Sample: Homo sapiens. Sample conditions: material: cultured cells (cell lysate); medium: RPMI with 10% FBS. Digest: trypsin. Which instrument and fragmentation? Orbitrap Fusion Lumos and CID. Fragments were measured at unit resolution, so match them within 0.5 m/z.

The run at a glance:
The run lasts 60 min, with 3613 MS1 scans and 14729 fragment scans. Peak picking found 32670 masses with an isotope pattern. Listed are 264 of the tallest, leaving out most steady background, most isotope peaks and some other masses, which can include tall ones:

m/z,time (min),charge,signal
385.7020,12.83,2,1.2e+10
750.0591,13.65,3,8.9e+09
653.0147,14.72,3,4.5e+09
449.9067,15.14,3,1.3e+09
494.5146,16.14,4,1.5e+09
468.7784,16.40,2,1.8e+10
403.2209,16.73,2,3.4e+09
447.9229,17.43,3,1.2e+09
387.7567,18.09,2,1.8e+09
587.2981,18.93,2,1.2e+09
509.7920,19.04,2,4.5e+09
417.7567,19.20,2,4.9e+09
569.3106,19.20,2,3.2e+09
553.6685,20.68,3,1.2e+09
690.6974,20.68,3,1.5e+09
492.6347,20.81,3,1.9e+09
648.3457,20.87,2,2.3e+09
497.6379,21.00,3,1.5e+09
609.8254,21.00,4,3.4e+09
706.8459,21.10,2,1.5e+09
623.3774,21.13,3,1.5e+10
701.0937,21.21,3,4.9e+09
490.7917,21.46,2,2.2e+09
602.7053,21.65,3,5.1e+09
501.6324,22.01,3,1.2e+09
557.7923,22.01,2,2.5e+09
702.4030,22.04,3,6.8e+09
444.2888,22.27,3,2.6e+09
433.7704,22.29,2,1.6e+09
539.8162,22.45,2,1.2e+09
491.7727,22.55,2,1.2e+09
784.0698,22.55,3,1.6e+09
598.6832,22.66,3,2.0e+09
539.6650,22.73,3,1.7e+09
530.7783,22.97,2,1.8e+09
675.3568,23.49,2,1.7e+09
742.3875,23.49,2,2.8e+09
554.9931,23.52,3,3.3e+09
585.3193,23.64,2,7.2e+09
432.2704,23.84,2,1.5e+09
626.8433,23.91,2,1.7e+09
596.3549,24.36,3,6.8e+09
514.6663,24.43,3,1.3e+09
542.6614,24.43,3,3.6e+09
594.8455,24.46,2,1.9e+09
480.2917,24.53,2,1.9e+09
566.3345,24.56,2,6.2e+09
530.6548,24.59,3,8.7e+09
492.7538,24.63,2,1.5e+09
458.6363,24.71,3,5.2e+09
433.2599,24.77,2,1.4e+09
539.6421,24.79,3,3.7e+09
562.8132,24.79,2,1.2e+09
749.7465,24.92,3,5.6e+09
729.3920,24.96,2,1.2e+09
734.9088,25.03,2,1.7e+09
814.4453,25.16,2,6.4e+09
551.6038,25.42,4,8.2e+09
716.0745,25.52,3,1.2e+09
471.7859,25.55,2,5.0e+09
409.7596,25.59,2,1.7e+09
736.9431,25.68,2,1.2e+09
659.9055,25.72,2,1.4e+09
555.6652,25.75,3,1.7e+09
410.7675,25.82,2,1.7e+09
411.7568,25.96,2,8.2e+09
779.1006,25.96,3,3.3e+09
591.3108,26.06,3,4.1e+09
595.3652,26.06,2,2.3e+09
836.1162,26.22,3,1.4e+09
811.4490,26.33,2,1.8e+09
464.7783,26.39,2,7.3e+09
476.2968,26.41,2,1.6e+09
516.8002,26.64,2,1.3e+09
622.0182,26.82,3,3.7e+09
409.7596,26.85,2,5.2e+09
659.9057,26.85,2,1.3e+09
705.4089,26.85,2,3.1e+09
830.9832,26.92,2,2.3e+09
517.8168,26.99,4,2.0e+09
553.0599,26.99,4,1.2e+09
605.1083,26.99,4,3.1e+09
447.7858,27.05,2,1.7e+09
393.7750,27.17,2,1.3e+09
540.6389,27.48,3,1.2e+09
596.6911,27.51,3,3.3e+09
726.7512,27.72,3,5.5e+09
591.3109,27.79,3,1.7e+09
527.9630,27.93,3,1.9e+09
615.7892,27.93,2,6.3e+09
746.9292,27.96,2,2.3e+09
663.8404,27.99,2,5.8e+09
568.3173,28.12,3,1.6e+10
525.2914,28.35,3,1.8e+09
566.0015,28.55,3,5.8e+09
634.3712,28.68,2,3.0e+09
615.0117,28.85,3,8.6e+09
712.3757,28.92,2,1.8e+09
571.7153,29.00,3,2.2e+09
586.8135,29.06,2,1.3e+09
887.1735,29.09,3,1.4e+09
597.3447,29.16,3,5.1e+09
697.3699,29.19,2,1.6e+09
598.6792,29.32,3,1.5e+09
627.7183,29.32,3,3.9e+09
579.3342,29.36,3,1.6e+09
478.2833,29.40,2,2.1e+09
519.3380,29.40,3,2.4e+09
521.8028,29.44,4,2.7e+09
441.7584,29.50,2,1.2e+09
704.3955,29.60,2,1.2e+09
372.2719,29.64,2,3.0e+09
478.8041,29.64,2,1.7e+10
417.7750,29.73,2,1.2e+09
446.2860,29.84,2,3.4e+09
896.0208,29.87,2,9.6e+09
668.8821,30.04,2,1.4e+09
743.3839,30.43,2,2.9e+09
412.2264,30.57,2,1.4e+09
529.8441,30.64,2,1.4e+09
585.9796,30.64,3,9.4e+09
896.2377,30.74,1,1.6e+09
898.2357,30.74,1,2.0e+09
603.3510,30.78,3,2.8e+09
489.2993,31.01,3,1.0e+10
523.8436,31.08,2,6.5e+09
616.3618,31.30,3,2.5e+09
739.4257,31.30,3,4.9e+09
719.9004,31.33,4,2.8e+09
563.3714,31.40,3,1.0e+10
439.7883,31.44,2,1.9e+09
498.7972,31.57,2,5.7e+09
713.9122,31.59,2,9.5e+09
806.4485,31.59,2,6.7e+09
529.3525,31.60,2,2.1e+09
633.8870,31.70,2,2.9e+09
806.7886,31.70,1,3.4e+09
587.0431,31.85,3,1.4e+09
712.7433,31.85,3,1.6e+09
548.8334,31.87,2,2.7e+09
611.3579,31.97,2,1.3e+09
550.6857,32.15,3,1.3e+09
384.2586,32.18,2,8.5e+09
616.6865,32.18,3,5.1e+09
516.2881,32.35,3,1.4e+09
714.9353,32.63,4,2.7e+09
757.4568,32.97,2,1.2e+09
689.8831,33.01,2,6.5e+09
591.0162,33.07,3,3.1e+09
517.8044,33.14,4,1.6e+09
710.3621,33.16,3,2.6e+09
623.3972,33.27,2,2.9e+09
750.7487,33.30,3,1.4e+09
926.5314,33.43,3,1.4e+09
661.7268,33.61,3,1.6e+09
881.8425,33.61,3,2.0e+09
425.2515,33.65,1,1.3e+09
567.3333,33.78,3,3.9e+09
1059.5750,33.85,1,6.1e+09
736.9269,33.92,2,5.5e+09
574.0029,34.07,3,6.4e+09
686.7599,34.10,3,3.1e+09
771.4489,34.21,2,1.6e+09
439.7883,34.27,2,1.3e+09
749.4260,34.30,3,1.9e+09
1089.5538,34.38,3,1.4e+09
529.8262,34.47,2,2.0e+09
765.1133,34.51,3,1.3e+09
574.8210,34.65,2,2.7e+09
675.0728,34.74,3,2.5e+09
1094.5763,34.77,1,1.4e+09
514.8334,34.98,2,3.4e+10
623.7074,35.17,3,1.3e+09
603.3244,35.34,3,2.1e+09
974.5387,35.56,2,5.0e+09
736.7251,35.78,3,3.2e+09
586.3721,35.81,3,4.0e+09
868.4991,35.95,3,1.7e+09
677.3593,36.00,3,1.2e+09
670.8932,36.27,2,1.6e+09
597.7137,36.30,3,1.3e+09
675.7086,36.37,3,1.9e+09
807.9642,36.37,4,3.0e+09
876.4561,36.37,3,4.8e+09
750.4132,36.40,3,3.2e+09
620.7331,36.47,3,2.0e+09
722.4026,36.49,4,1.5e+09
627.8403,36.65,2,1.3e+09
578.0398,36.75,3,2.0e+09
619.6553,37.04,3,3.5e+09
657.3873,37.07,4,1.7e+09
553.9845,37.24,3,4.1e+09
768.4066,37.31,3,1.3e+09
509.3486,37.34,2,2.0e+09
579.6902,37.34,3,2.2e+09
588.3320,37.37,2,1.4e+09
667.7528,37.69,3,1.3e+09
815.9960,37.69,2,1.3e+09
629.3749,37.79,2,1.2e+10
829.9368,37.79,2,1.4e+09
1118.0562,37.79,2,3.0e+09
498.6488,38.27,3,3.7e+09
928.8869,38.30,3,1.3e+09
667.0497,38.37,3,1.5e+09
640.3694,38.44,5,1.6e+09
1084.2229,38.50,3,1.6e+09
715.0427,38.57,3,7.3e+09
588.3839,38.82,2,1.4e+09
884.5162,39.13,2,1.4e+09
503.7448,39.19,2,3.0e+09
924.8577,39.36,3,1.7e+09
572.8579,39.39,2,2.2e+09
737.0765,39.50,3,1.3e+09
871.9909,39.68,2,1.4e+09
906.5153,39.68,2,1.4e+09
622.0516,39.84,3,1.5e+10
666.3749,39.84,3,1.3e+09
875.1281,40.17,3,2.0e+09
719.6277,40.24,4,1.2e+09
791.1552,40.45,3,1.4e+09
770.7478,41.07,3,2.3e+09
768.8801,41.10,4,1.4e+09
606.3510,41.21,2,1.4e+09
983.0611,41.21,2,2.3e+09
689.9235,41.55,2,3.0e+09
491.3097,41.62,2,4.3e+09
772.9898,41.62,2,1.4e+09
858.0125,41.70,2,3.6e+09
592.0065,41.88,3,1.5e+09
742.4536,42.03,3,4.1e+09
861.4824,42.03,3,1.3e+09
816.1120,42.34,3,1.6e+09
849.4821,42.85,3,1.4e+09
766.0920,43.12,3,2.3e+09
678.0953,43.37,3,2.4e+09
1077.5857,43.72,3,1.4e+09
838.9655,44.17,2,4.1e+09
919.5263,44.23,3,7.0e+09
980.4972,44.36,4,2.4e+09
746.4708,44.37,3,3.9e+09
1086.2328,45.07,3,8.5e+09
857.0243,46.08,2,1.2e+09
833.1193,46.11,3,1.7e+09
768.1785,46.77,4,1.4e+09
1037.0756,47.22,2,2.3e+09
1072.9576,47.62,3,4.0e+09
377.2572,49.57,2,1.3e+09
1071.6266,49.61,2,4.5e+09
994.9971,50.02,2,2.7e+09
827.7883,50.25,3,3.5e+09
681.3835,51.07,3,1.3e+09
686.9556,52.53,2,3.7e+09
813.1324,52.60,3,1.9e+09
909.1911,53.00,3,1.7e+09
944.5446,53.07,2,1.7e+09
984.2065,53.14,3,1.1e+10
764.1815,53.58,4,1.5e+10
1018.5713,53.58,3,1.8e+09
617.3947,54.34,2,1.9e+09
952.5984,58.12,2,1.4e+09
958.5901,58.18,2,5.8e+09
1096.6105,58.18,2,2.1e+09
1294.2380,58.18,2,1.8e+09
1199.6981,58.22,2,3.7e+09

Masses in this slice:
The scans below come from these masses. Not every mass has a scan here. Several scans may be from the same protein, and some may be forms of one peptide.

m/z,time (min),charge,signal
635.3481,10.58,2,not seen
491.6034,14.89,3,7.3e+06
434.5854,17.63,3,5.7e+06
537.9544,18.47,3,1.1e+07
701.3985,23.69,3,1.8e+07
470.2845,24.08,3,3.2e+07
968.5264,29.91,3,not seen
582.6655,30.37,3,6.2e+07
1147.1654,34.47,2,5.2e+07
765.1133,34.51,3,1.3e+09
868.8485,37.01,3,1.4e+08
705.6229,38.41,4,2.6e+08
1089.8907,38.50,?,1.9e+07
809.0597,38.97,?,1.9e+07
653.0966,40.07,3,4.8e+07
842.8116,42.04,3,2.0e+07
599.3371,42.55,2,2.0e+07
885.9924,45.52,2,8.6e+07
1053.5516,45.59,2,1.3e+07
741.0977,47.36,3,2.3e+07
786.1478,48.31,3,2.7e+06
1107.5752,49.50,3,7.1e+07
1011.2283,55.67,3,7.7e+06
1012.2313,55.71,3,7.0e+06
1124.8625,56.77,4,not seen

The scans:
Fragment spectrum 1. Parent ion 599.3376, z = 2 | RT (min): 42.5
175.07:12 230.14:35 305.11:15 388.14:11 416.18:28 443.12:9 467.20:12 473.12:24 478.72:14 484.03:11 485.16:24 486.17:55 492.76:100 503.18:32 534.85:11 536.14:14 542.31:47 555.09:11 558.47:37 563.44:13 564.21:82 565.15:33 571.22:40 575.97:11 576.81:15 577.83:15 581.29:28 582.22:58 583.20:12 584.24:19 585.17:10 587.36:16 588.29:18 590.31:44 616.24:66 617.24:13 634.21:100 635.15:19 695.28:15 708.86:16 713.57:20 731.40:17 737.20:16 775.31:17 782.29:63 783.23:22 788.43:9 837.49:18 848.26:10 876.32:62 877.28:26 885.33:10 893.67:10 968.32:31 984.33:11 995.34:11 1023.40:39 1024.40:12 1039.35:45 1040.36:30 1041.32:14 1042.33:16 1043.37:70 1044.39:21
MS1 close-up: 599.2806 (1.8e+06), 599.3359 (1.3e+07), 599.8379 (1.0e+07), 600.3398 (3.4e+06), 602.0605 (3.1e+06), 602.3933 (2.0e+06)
Hits: {"[+229.1629]-WSLPYFR": "99%"}
From: Bifunctional peptidase and (3S)-lysyl hydroxylase JMJD7 (JMJD7, P0C870) (or a close relative)
Peak labels:
y1: 175.07
y2-NH3: 305.11
a1: 388.14
b1: 416.18
y3-H2O: 467.20
y3 or b2-H2O: 485.16
b2: 503.18
y4: 582.22
y4 M+1: 583.20
a3: 588.29
p-H2O++: 590.31
b3: 616.24
b3 M+1: 617.24
y5: 695.28
y6: 782.29
y6 M+1: 783.23
b5: 876.32
b5 M+1: 877.28
b6: 1023.40
b6 M+1: 1024.40

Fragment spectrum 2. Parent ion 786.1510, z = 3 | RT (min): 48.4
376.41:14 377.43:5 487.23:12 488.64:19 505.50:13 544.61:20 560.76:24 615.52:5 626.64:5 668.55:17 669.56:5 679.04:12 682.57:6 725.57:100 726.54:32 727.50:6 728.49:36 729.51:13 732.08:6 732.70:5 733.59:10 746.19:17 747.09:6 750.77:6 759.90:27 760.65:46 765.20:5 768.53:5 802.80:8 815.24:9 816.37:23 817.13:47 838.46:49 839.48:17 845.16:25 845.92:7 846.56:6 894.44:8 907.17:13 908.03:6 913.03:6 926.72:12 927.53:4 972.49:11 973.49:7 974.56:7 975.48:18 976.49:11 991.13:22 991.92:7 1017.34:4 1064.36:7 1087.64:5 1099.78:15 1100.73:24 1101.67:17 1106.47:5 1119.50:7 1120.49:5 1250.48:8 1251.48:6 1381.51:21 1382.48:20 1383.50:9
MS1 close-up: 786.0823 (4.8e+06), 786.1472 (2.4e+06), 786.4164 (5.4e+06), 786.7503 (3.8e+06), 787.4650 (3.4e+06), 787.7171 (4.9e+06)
Hits: {"[+229.1629]-FASFPDYLVIQIK[+229.1629]K[+229.1629]": "90%"}
From: Ubiquitin carboxyl-terminal hydrolase 5 (USP5, P45974)
Peak labels:
y1: 376.41
y8+++: 488.64
y5++: 544.61
b4: 682.57
y8++: 732.08
y2: 733.59
y10++: 838.46
y3: 846.56
b6: 894.44
y5: 1087.64

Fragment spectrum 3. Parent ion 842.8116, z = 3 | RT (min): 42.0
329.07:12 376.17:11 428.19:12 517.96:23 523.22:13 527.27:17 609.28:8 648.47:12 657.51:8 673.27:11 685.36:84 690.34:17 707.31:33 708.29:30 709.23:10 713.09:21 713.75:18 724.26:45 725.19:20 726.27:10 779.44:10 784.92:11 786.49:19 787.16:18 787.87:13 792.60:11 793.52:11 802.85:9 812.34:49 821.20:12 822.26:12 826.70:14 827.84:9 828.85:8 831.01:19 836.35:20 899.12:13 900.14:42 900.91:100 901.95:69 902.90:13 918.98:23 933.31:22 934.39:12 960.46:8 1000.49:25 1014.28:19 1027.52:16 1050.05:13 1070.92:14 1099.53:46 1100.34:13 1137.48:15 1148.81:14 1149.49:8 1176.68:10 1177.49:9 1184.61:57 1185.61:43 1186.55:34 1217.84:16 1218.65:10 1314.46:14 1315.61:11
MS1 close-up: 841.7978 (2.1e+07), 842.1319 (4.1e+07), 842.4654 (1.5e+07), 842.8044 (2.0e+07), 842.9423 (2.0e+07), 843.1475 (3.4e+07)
Hits: {"[+229.1629]-VVVYPSNQTLK[+229.1629]DYLSWR": "99%"}
From: Probable tRNA(His) guanylyltransferase (THG1L, Q9NWX6)
Peak labels:
b1: 329.07
b2: 428.19
b3: 527.27
b9++: 609.28
b4: 690.34
y5-NH3: 707.31
y5: 724.26
y5 M+1: 725.19
y6-NH3: 822.26
y13++: 918.98
a7: 960.46
y14++: 1000.49
y15++: 1050.05
y16++: 1099.53
b16++: 1176.68

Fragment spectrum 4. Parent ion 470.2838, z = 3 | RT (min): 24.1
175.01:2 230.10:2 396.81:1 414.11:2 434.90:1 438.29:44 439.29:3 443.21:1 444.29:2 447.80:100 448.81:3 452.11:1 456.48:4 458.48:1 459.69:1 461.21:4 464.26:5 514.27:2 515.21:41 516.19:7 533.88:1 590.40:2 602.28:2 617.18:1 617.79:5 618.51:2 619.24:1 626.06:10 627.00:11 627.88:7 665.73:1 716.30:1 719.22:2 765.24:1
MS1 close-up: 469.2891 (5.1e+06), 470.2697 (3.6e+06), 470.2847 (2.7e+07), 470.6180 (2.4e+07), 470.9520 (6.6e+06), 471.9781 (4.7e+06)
Hits: {"[+229.1629]-LGDFGASK[+229.1629]R": "98%"}
From: Mitogen-activated protein kinase kinase kinase 2 (MAP3K2, Q9Y2U5) (or a close relative)
Peak labels:
y6++: 447.80
p-H2O+++: 464.26
b3: 515.21
b3 M+1: 516.19
b8++: 617.79

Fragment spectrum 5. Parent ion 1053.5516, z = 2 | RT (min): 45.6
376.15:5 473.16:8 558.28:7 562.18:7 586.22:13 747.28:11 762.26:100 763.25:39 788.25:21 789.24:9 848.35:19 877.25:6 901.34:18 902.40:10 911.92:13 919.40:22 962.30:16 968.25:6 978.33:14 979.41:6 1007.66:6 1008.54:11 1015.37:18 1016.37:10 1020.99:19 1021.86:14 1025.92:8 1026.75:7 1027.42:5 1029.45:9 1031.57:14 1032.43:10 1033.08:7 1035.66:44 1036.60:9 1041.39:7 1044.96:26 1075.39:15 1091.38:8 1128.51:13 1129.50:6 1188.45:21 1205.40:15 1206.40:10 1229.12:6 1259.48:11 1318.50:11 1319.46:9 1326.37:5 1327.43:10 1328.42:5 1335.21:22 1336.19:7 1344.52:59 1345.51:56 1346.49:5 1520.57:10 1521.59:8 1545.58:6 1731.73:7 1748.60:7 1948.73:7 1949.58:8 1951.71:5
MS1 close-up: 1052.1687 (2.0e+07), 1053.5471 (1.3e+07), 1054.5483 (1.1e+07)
Hits: {"[+229.1629]-ENLW[+15.9949]LNLTDGSILC[+57.0215]GR": "90%"}
From: Ubiquitin carboxyl-terminal hydrolase 5 (USP5, P45974)
Peak labels:
b2: 473.16
a3: 558.28
b3: 586.22
y7: 762.26
y7 M+1: 763.25
b4: 788.25
b4 M+1: 789.24
y8: 877.25
b5: 901.34
b5 M+1: 902.40
y9: 978.33
y9 M+1: 979.41
b6: 1015.37
b6 M+1: 1016.37
y10: 1091.38
b7: 1128.51
b7 M+1: 1129.50
y11-NH3: 1188.45
y11: 1205.40
y11 M+1: 1206.40
y12: 1318.50
y12 M+1: 1319.46
b9-NH3: 1327.43
b9-NH3 M+1: 1328.42
b9: 1344.52
b9 M+1: 1345.51
y13: 1520.57
y13 M+1: 1521.59

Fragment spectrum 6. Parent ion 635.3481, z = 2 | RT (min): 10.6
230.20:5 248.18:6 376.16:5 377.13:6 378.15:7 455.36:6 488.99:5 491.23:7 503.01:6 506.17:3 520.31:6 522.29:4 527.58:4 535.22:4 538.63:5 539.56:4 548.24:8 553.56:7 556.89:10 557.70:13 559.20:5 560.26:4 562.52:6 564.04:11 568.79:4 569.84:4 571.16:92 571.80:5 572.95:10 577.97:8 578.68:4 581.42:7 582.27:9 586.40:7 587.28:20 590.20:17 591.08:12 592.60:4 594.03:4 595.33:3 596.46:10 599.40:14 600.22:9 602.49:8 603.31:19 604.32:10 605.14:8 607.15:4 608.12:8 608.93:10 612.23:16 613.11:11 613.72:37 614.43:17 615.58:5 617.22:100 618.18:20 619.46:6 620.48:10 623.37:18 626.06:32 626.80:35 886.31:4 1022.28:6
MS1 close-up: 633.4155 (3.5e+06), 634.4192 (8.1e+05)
Hits: none found

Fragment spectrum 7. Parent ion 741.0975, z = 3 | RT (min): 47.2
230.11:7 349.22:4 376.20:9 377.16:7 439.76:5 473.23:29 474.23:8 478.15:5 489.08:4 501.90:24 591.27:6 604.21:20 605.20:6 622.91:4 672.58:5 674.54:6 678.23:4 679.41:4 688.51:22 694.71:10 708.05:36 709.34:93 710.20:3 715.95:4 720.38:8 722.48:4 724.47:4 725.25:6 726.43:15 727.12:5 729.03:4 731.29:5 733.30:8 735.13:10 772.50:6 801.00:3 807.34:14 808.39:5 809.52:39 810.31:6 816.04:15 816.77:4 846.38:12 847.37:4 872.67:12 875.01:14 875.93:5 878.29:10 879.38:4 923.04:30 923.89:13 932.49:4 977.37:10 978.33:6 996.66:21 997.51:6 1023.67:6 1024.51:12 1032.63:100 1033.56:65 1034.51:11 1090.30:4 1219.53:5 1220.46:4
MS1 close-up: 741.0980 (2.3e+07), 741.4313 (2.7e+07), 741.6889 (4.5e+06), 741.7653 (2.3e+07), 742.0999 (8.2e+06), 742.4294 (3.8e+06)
Hits: {"[+229.1629]-FTISEAVLERLEMPK[+229.1629]": "99%"}
From: LIM and calponin homology domains-containing protein 1 (LIMCH1, Q9UPQ0)
Peak labels:
a1: 349.22
y1: 376.20
y2: 473.23
y2 M+1: 474.23
b2: 478.15
y6++: 501.90
b3: 591.27
y3: 604.21
y3 M+1: 605.20
y8++: 622.91
b4: 678.23
b10++: 688.51
y10++: 708.05
y4: 733.30
p-H2O+++: 735.13
y11++: 772.50
b5: 807.34
b5 M+1: 808.39
b12++: 809.52
y12++: 816.04
y5: 846.38
y5 M+1: 847.37
y13++: 872.67
b13++: 875.01
b6: 878.29
b6 M+1: 879.38
y14++: 923.04
b7: 977.37
b7 M+1: 978.33
b9: 1219.53
b9 M+1: 1220.46

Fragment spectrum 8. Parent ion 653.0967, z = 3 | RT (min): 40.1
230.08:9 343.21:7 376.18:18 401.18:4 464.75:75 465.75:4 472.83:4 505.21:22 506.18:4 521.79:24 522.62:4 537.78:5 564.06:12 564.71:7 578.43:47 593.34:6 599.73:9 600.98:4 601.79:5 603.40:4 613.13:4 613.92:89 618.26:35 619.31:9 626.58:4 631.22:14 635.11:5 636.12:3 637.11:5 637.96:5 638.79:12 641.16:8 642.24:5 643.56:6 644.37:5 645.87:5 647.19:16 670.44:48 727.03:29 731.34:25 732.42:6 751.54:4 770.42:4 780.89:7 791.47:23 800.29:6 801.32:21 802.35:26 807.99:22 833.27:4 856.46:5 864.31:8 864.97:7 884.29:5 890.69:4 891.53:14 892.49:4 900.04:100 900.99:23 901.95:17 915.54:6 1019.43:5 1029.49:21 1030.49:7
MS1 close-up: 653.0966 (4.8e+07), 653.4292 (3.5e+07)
Hits: {"[+229.1629]-ILK[+229.1629]DNLAILEK[+229.1629]": "99%"}
From: Calcium-binding protein 39-like (CAB39L, Q9H9S4)
Peak labels:
b1: 343.21
y1: 376.18
b4++: 464.75
y2: 505.21
b5++: 521.79
b6++: 578.43
b7++: 613.92
y3: 618.26
y3 M+1: 619.31
p-H2O+++: 647.19
b8++: 670.44
b9++: 727.03
y4: 731.34
y4 M+1: 732.42
y9++: 751.54
b10++: 791.47
y5: 802.35
y10++: 807.99
y6: 915.54
y7: 1029.49
y7 M+1: 1030.49

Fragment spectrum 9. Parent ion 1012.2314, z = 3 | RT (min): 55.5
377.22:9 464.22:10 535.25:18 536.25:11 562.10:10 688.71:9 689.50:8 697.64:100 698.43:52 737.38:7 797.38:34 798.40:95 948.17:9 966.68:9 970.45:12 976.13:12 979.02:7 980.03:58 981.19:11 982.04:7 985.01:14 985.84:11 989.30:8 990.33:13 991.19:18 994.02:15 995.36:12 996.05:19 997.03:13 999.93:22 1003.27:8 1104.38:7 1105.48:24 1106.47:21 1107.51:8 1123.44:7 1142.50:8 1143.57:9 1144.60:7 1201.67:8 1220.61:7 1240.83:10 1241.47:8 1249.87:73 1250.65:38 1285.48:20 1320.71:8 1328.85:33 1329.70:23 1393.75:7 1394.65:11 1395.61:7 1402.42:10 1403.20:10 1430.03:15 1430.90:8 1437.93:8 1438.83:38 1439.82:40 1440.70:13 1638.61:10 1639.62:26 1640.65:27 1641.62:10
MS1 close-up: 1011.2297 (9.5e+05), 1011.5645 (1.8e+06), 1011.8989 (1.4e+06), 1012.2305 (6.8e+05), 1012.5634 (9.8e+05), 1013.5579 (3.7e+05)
Hits: {"[+229.1629]-FSAPPNSLVSFFDASLPGTLPVLNRR as its M+3 isotope": "35%", "[+229.1629]-FSAPPN[+0.9840]SLVSFFDASLPGTLPVLNRR as its M+2 isotope": "25%", "[+229.1629]-FSAPPNSLVSFFDASLPGTLPVLN[+0.9840]RR as its M+2 isotope": "20%", "other": "20%"}
From: Glutamyl-tRNA(Gln) amidotransferase subunit B, mitochondrial (GATB, O75879), if the peptide is right
Peak labels for the first candidate:
b1: 377.22
b2: 464.22
b3: 535.25
y10++: 562.10
y13++: 697.64
y6-NH3: 737.38
y18++ or b17-H2O++: 995.36
b9: 1142.50
a10: 1201.67
y13: 1393.75

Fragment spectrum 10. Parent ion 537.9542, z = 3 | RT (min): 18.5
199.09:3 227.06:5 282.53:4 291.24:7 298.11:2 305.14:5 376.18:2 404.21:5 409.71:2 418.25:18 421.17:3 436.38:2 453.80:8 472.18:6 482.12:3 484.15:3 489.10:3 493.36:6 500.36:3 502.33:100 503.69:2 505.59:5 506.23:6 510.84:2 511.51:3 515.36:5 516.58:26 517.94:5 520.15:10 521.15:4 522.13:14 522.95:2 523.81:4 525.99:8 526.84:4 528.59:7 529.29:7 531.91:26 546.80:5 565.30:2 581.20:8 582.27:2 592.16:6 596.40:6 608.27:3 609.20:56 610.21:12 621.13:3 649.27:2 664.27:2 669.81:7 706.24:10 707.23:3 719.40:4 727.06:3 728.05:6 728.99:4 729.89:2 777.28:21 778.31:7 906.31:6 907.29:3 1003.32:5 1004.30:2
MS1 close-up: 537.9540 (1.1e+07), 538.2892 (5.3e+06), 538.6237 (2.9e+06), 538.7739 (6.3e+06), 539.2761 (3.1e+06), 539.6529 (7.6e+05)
Hits: {"[+229.1629]-QNHPEAGEVFVR": "99%"}
From: CREB-binding protein (CREBBP, Q92793)
Peak labels:
b5++: 418.25
y3: 421.17
y8++ or b6++: 453.80
b2: 472.18
b7++: 482.12
y9++: 502.33
y4: 520.15
y4 M+1: 521.15
p-H2O+++: 531.91
b8++: 546.80
a3: 581.20
b3-NH3: 592.16
b3: 609.20
b3 M+1: 610.21
y5: 649.27
b10++: 669.81
y6 or b4: 706.24
b11++: 719.40
y7: 777.28
y7 M+1: 778.31
y9: 1003.32
y9 M+1: 1004.30

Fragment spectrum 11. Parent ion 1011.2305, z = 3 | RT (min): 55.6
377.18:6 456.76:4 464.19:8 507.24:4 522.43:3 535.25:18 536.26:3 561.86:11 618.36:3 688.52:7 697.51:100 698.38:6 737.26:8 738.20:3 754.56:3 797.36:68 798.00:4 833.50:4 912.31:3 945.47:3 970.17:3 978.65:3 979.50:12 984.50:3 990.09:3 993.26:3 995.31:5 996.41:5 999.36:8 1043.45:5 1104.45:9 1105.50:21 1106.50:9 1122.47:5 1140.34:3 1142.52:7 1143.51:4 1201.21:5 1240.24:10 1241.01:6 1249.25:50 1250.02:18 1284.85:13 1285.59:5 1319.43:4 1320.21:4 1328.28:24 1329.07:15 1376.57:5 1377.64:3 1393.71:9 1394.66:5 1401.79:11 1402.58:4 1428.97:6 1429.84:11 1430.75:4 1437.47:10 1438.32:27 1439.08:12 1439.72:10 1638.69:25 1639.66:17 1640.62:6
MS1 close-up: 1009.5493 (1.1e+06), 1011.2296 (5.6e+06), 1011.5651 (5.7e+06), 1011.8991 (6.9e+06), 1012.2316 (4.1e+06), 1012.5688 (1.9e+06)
Hits: {"[+229.1629]-FSAPPNSLVSFFDASLPGTLPVLNRR": "90%"}
From: Glutamyl-tRNA(Gln) amidotransferase subunit B, mitochondrial (GATB, O75879)
Peak labels:
b1: 377.18
b2: 464.19
a3: 507.24
b3: 535.25
b3 M+1: 536.26
y10++: 561.86
y11++: 618.36
y13++: 697.51
y6-NH3: 737.26
y6-NH3 M+1: 738.20
b7-H2O: 912.31
y17++: 945.47
b8: 1043.45
y10-H2O: 1104.45
y10-NH3: 1105.50
y10-NH3 M+1: 1106.50
y10: 1122.47
b9: 1142.52
b9 M+1: 1143.51
y23-H2O++: 1240.24
y23++: 1249.25
y24++: 1284.85
y25++: 1328.28
b11: 1376.57
b11 M+1: 1377.64
y13: 1393.71
y13 M+1: 1394.66
b13: 1638.69
b13 M+1: 1639.66

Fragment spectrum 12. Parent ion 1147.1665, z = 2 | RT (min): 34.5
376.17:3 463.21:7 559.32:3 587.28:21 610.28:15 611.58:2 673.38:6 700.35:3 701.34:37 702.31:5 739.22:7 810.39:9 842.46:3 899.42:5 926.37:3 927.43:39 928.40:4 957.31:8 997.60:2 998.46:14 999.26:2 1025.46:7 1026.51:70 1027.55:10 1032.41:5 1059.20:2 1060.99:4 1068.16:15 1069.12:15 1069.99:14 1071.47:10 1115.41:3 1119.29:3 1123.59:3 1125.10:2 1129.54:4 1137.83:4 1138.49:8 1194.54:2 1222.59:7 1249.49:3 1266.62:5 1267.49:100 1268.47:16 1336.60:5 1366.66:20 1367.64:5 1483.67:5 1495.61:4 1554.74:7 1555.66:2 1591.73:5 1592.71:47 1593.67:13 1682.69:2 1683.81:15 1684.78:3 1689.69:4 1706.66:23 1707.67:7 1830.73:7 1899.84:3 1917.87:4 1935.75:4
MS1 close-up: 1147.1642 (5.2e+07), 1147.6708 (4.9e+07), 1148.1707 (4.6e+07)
Hits: {"[+229.1629]-K[+229.1629]NPEVPVNFAEFSK[+229.1629]": "99%"}
From: High mobility group protein B3 (HMGB3, O15347)
Peak labels:
y1: 376.17
y2: 463.21
a1: 559.32
b1: 587.28
y3: 610.28
a2: 673.38
b2: 701.34
b2 M+1: 702.31
y4: 739.22
y5: 810.39
a4: 899.42
b4: 927.43
b4 M+1: 928.40
y6: 957.31
a5: 998.46
b5: 1026.51
b5 M+1: 1027.55
y7: 1071.47
b6: 1123.59
a7: 1194.54
b7: 1222.59
y9-H2O: 1249.49
y9: 1267.49
y9 M+1: 1268.47
b8: 1336.60
y10: 1366.66
y10 M+1: 1367.64
b9: 1483.67
y11: 1495.61
b10: 1554.74
b10 M+1: 1555.66
y12: 1592.71
y12 M+1: 1593.67
b11: 1683.81
b11 M+1: 1684.78
y13-NH3: 1689.69
y13: 1706.66
y13 M+1: 1707.67
b13-H2O: 1899.84
b13: 1917.87

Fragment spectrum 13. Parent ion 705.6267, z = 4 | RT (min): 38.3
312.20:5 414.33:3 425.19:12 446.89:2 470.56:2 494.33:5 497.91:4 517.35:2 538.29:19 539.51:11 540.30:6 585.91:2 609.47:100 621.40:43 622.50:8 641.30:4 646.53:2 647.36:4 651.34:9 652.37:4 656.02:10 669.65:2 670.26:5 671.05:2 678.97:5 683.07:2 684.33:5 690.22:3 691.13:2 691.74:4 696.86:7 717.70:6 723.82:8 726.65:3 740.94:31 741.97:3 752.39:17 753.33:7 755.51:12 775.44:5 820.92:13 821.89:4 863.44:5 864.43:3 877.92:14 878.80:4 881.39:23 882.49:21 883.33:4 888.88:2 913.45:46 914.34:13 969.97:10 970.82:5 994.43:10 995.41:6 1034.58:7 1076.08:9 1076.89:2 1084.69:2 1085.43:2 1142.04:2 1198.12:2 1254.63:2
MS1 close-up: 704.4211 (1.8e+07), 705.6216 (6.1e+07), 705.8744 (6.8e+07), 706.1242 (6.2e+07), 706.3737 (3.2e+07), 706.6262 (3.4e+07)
Hits: {"[+229.1629]-DSK[+229.1629]C[+57.0215]EYPAAC[+57.0215]NALETLLIHR": "90%"}
From: Delta-1-pyrroline-5-carboxylate synthase (ALDH18A1, P54886)
Peak labels:
y2: 312.20
y3: 425.19
y4: 538.29
b6++: 621.40
y5: 651.34
y5 M+1: 652.37
b9++: 740.94
y6: 752.39
y6 M+1: 753.33
b10++: 820.92
y7-H2O: 863.44
b11++: 877.92
y7: 881.39
b12++: 913.45
b13++: 969.97
y8: 994.43
y8 M+1: 995.41
b14++: 1034.58
b15-H2O++: 1076.08
b17++: 1198.12

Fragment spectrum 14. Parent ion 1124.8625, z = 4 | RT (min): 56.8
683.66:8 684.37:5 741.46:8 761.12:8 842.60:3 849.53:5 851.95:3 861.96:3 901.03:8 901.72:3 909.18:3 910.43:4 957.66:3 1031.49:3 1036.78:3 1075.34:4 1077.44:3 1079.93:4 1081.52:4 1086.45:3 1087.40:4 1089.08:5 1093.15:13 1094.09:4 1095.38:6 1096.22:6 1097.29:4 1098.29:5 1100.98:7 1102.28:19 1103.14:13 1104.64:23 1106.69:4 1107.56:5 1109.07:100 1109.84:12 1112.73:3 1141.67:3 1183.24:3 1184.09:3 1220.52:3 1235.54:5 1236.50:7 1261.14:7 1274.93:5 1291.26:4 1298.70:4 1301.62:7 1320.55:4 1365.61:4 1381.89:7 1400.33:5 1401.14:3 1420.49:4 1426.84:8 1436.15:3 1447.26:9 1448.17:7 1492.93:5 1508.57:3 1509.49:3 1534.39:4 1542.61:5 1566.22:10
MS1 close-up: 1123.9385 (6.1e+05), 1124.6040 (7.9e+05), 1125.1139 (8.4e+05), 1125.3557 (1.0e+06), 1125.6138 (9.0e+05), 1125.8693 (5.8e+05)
Hits: {"[+229.1629]-M[+15.9949]NLASSFVNGFVNAAFGQDK[+229.1629]LLTDDGNK[+229.1629]WLYK[+229.1629]": "98%"}
From: 26S proteasome non-ATPase regulatory subunit 2 (PSMD2, Q13200)
Peak labels:
y8++: 741.46
y16++: 1291.26
y19-H2O++: 1426.84
y20++: 1492.93
b25++: 1566.22

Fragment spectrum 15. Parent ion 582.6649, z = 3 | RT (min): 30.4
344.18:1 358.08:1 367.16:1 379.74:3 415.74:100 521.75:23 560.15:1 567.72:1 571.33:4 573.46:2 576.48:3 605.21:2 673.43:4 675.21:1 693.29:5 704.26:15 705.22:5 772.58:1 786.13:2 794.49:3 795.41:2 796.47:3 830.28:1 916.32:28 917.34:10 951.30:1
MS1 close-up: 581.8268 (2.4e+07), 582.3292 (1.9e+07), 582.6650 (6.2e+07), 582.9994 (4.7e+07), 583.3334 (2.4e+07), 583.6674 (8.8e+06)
Hits: {"[+229.1629]-K[+229.1629]QDPDVPFWR": "99%"}
From: Enhancer of mRNA-decapping protein 4 (EDC4, Q6P2E9)
Peak labels:
b3++: 415.74
b5++: 521.75
b8++: 693.29
y5: 704.26
y5 M+1: 705.22
y7: 916.32
y7 M+1: 917.34

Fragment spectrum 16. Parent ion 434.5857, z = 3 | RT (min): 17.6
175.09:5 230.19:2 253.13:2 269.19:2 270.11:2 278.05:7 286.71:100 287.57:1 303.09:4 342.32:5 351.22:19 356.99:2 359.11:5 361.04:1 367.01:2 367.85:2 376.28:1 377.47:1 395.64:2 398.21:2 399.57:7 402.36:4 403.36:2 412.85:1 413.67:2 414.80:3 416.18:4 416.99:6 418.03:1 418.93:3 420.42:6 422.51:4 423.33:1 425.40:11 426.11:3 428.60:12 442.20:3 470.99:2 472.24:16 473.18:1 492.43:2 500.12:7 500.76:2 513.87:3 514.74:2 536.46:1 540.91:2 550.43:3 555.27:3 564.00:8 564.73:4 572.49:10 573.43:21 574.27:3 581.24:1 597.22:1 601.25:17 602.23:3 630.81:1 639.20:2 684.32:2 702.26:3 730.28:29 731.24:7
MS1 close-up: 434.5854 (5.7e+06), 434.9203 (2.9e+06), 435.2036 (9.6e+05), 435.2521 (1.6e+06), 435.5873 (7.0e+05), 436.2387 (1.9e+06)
Hits: {"[+229.1629]-EIEELRQR": "65%", "[+229.1629]-ELEEIRQR": "30%"}
From: Serine/threonine-protein kinase 3 (STK3, Q13188) (or a close relative)
Peak labels for the first candidate:
y1: 175.09
y4++: 286.71
y2: 303.09
y5++: 351.22
b1: 359.11
p-H2O+++: 428.60
y3-NH3: 442.20
b2 or y7++: 472.24
y4: 572.49
b3: 601.25
b3 M+1: 602.23
y5-NH3: 684.32
b4: 730.28
b4 M+1: 731.24

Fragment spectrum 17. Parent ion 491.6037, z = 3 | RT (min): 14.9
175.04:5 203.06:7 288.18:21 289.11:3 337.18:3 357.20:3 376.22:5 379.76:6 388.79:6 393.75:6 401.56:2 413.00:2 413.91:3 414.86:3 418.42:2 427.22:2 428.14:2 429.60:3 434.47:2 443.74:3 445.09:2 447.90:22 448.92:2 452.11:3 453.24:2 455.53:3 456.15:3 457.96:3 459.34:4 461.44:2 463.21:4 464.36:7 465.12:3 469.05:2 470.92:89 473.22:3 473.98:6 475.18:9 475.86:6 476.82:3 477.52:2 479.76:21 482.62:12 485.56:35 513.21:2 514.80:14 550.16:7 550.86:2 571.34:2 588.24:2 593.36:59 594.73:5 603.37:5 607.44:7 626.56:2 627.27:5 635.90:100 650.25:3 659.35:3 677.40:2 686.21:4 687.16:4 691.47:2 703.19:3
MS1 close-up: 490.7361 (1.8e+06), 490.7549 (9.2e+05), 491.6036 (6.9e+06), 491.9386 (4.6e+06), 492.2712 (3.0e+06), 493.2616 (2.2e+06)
Hits: not identified

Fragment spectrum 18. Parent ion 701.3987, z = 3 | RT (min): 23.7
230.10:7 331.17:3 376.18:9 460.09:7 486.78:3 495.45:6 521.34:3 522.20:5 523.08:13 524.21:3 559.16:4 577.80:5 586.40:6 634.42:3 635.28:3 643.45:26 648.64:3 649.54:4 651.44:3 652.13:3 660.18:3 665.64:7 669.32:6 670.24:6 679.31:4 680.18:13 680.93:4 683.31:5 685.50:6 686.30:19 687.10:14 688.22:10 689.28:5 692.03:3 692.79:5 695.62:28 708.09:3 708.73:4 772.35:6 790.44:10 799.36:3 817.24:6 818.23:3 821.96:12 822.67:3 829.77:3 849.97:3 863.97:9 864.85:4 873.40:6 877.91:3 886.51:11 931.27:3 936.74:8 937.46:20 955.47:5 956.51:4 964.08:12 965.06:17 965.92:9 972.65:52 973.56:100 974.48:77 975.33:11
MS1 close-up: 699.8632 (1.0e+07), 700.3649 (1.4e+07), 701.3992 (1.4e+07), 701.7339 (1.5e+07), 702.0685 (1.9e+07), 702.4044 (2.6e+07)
Hits: {"[+229.1629]-TEVEENQK[+229.1629]YFK[+229.1629]": "99%"}
From: UDP-glucose:glycoprotein glucosyltransferase 1 (UGGT1, Q9NYU2)
Peak labels:
b1: 331.17
y1: 376.18
b2: 460.09
y2: 523.08
y2 M+1: 524.21
b3: 559.16
y5++: 586.40
y6++: 643.45
b4-H2O: 670.24
y3: 686.30
p-H2O+++: 695.62
b8++: 708.73
y8++: 772.35
b9++: 790.44
b5: 817.24
b5 M+1: 818.23
y9++: 821.96
b10++: 863.97
y10++: 886.51
b6: 931.27

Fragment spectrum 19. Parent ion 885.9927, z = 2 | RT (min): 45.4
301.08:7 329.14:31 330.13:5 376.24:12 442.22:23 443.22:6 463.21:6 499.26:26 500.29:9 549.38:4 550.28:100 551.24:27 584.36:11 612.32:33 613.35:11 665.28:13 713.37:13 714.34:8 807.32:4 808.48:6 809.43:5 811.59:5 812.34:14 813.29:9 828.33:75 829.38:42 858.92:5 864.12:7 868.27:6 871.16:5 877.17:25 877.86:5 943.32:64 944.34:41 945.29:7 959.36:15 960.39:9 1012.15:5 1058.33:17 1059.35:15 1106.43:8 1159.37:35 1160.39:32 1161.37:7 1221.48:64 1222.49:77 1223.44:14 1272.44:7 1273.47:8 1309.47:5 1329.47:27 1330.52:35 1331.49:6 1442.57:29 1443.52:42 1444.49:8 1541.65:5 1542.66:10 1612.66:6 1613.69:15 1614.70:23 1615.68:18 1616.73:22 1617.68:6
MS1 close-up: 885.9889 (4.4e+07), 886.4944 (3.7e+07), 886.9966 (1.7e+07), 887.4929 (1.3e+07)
Hits: {"[+229.1629]-VLGITDMFDSSK[+229.1629]": "99%"}
From: Glia-derived nexin (SERPINE2, P07093)
Peak labels:
a1: 301.08
b1: 329.14
y1: 376.24
b2: 442.22
b2 M+1: 443.22
y2: 463.21
b3: 499.26
b3 M+1: 500.29
y3: 550.28
y3 M+1: 551.24
a4: 584.36
b4: 612.32
b4 M+1: 613.35
y4: 665.28
b5: 713.37
b5 M+1: 714.34
y5: 812.34
y5 M+1: 813.29
b6: 828.33
b6 M+1: 829.38
p-H2O++: 877.17
y6: 943.32
y6 M+1: 944.34
b7: 959.36
b7 M+1: 960.39
y7: 1058.33
b8: 1106.43
y8: 1159.37
y8 M+1: 1160.39
b9: 1221.48
y9: 1272.44
y10: 1329.47
y11: 1442.57

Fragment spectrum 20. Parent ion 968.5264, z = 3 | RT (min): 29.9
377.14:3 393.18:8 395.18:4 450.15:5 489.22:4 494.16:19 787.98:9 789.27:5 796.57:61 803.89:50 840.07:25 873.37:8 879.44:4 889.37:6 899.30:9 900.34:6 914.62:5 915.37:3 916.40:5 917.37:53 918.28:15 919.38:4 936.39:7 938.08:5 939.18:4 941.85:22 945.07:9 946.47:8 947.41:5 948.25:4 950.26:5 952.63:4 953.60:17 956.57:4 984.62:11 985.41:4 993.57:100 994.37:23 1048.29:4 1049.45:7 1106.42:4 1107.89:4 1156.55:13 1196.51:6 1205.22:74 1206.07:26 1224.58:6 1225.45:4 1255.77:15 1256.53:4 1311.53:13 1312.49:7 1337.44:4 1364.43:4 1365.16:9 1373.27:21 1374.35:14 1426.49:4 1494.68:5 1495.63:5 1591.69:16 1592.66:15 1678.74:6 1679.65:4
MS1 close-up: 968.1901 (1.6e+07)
Hits: {"[+229.1629]-YTPPTQPPISPPYQEAC[+57.0215]TLK[+229.1629]R as its M+1 isotope": "99%"}
From: tRNA (cytidine(32)/guanosine(34)-2'-O)-methyltransferase (FTSJ1, Q9UET6)
Peak labels:
b1: 393.18
y6++: 489.22
b2: 494.16
b5: 789.27
y11++: 796.57
y19+++: 803.89
y12++: 840.07
b6-H2O or b14++: 899.30
b6: 917.37
b6 M+1: 918.28
y14++: 945.07
y15-H2O++: 984.62
y15++: 993.57
y7: 1106.42
y17++: 1107.89
y18++: 1156.55
y19++: 1205.22
b9: 1224.58
b9 M+1: 1225.45
y20++: 1255.77
b10: 1311.53
b10 M+1: 1312.49
b20++: 1365.16
y10: 1494.68
y10 M+1: 1495.63
y11: 1591.69
y11 M+1: 1592.66
y12: 1678.74
y12 M+1: 1679.65

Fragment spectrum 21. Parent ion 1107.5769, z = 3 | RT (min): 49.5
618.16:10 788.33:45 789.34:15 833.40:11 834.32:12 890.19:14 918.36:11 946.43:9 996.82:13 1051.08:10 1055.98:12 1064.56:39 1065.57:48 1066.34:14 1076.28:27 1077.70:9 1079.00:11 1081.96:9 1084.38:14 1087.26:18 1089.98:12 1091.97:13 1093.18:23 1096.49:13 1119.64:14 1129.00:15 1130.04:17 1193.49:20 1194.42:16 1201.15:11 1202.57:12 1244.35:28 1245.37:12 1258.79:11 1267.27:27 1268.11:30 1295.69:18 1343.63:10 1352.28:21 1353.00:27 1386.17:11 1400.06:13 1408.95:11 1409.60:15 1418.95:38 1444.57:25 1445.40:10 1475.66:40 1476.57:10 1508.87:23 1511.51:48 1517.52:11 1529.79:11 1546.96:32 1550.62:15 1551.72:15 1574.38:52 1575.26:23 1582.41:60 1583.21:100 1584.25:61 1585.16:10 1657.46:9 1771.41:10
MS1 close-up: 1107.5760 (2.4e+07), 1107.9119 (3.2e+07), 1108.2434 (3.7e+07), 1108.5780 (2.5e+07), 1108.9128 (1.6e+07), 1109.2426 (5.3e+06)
Hits: {"[+229.1629]-AANSC[+57.0215]TSYSGTTLNLK[+229.1629]EFEGLLAQMR": "99%"}
From: LIM and calponin homology domains-containing protein 1 (LIMCH1, Q9UPQ0)
Peak labels:
y5: 618.16
y7: 788.33
y7 M+1: 789.34
b6: 834.32
y15++: 996.82
y9 or b16++: 1064.56
b8: 1084.38
b17++: 1129.00
y10: 1193.49
y10 M+1: 1194.42
b18++: 1202.57
y20++: 1244.35
b19++: 1267.27
b20++: 1295.69
b21++: 1352.28
b22++: 1408.95
b23++: 1444.57
y24++: 1475.66
y11: 1550.62
y11 M+1: 1551.72

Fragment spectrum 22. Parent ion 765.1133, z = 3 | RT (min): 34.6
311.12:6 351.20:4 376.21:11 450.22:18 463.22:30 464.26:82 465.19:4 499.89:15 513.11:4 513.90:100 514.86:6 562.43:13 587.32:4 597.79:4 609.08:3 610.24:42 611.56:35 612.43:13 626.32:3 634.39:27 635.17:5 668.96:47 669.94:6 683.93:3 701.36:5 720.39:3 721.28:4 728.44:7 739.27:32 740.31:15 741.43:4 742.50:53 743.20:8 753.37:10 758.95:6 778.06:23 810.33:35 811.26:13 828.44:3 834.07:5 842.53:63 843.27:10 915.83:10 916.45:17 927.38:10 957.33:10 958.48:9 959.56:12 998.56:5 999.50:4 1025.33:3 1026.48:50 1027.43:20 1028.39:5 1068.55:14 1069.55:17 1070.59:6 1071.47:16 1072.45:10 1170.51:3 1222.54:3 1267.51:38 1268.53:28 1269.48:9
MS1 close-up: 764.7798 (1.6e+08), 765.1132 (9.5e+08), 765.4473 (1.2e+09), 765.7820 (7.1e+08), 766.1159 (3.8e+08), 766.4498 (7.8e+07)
Same neutral mass as scan 12, in a different charge state and at about the same time. Shared peaks include scan 12's y1, y2, y3, y4, y5, y6, y7 and y9.
Hits: {"[+229.1629]-K[+229.1629]NPEVPVNFAEFSK[+229.1629]": "99%"}
From: High mobility group protein B3 (HMGB3, O15347)
Peak labels:
b2++: 351.20
y1: 376.21
y2: 463.22
b4++: 464.26
b5++: 513.90
b6++: 562.43
b1: 587.32
y3: 610.24
b7++: 611.56
y9++: 634.39
b8++: 668.96
y10++: 683.93
b2: 701.36
y4-H2O: 721.28
y4: 739.27
y4 M+1: 740.31
b9++: 742.50
b10++: 778.06
y5: 810.33
y5 M+1: 811.26
b11++: 842.53
b12++: 916.45
b4: 927.38
y6: 957.33
b13++: 959.56
a5: 998.56
b5: 1026.48
b5 M+1: 1027.43
y7: 1071.47
y7 M+1: 1072.45
y8: 1170.51
b7: 1222.54
y9: 1267.51
y9 M+1: 1268.53

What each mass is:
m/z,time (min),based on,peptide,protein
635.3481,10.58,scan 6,not assigned,-
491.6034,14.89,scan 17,not assigned,-
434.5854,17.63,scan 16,[+229.1629]-EIEELRQR (I or L uncertain),STK3 (or a close relative)
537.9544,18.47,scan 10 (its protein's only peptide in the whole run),[+229.1629]-QNHPEAGEVFVR,CREBBP (rests on one peptide)
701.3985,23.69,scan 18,[+229.1629]-TEVEENQK[+229.1629]YFK[+229.1629],UGGT1
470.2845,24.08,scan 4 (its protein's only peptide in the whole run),[+229.1629]-LGDFGASK[+229.1629]R,MAP3K2 (or a close relative) (rests on one peptide)
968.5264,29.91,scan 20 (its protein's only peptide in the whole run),[+229.1629]-YTPPTQPPISPPYQEAC[+57.0215]TLK[+229.1629]R as its M+1 isotope,FTSJ1 (rests on one peptide)
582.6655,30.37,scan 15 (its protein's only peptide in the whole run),[+229.1629]-K[+229.1629]QDPDVPFWR,EDC4 (rests on one peptide)
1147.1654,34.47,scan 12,[+229.1629]-K[+229.1629]NPEVPVNFAEFSK[+229.1629],HMGB3
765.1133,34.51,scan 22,[+229.1629]-K[+229.1629]NPEVPVNFAEFSK[+229.1629],HMGB3
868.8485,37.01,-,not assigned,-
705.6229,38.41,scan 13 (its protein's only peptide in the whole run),[+229.1629]-DSK[+229.1629]C[+57.0215]EYPAAC[+57.0215]NALETLLIHR,ALDH18A1 (rests on one peptide)
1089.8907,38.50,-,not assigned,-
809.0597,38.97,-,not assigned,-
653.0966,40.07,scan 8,[+229.1629]-ILK[+229.1629]DNLAILEK[+229.1629],CAB39L
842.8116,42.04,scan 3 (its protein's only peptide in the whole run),[+229.1629]-VVVYPSNQTLK[+229.1629]DYLSWR,THG1L (rests on one peptide)
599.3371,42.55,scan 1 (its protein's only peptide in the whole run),[+229.1629]-WSLPYFR,JMJD7 (or a close relative) (rests on one peptide)
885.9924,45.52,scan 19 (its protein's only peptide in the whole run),[+229.1629]-VLGITDMFDSSK[+229.1629],SERPINE2 (rests on one peptide)
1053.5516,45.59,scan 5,[+229.1629]-ENLW[+15.9949]LNLTDGSILC[+57.0215]GR,USP5
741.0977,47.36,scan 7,[+229.1629]-FTISEAVLERLEMPK[+229.1629],LIMCH1
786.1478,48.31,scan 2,[+229.1629]-FASFPDYLVIQIK[+229.1629]K[+229.1629],USP5
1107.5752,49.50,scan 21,[+229.1629]-AANSC[+57.0215]TSYSGTTLNLK[+229.1629]EFEGLLAQMR,LIMCH1
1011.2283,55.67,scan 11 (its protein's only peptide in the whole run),[+229.1629]-FSAPPNSLVSFFDASLPGTLPVLNRR,GATB (rests on one peptide)
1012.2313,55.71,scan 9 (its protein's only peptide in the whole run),[+229.1629]-FSAPPNSLVSFFDASLPGTLPVLNRR as its M+3 isotope (only a guess),"GATB, if the peptide is right (rests on one peptide)"
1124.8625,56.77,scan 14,[+229.1629]-M[+15.9949]NLASSFVNGFVNAAFGQDK[+229.1629]LLTDDGNK[+229.1629]WLYK[+229.1629],PSMD2

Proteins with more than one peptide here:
- Scans 2 and 5: 2 peptides of Ubiquitin carboxyl-terminal hydrolase 5 (USP5, P45974). These scans cover residues 206-221 and 562-575 of its 858 residues.
- Scans 7 and 21: 2 peptides of LIM and calponin homology domains-containing protein 1 (LIMCH1, Q9UPQ0). These scans cover residues 136-161 and 450-464 of its 1083 residues.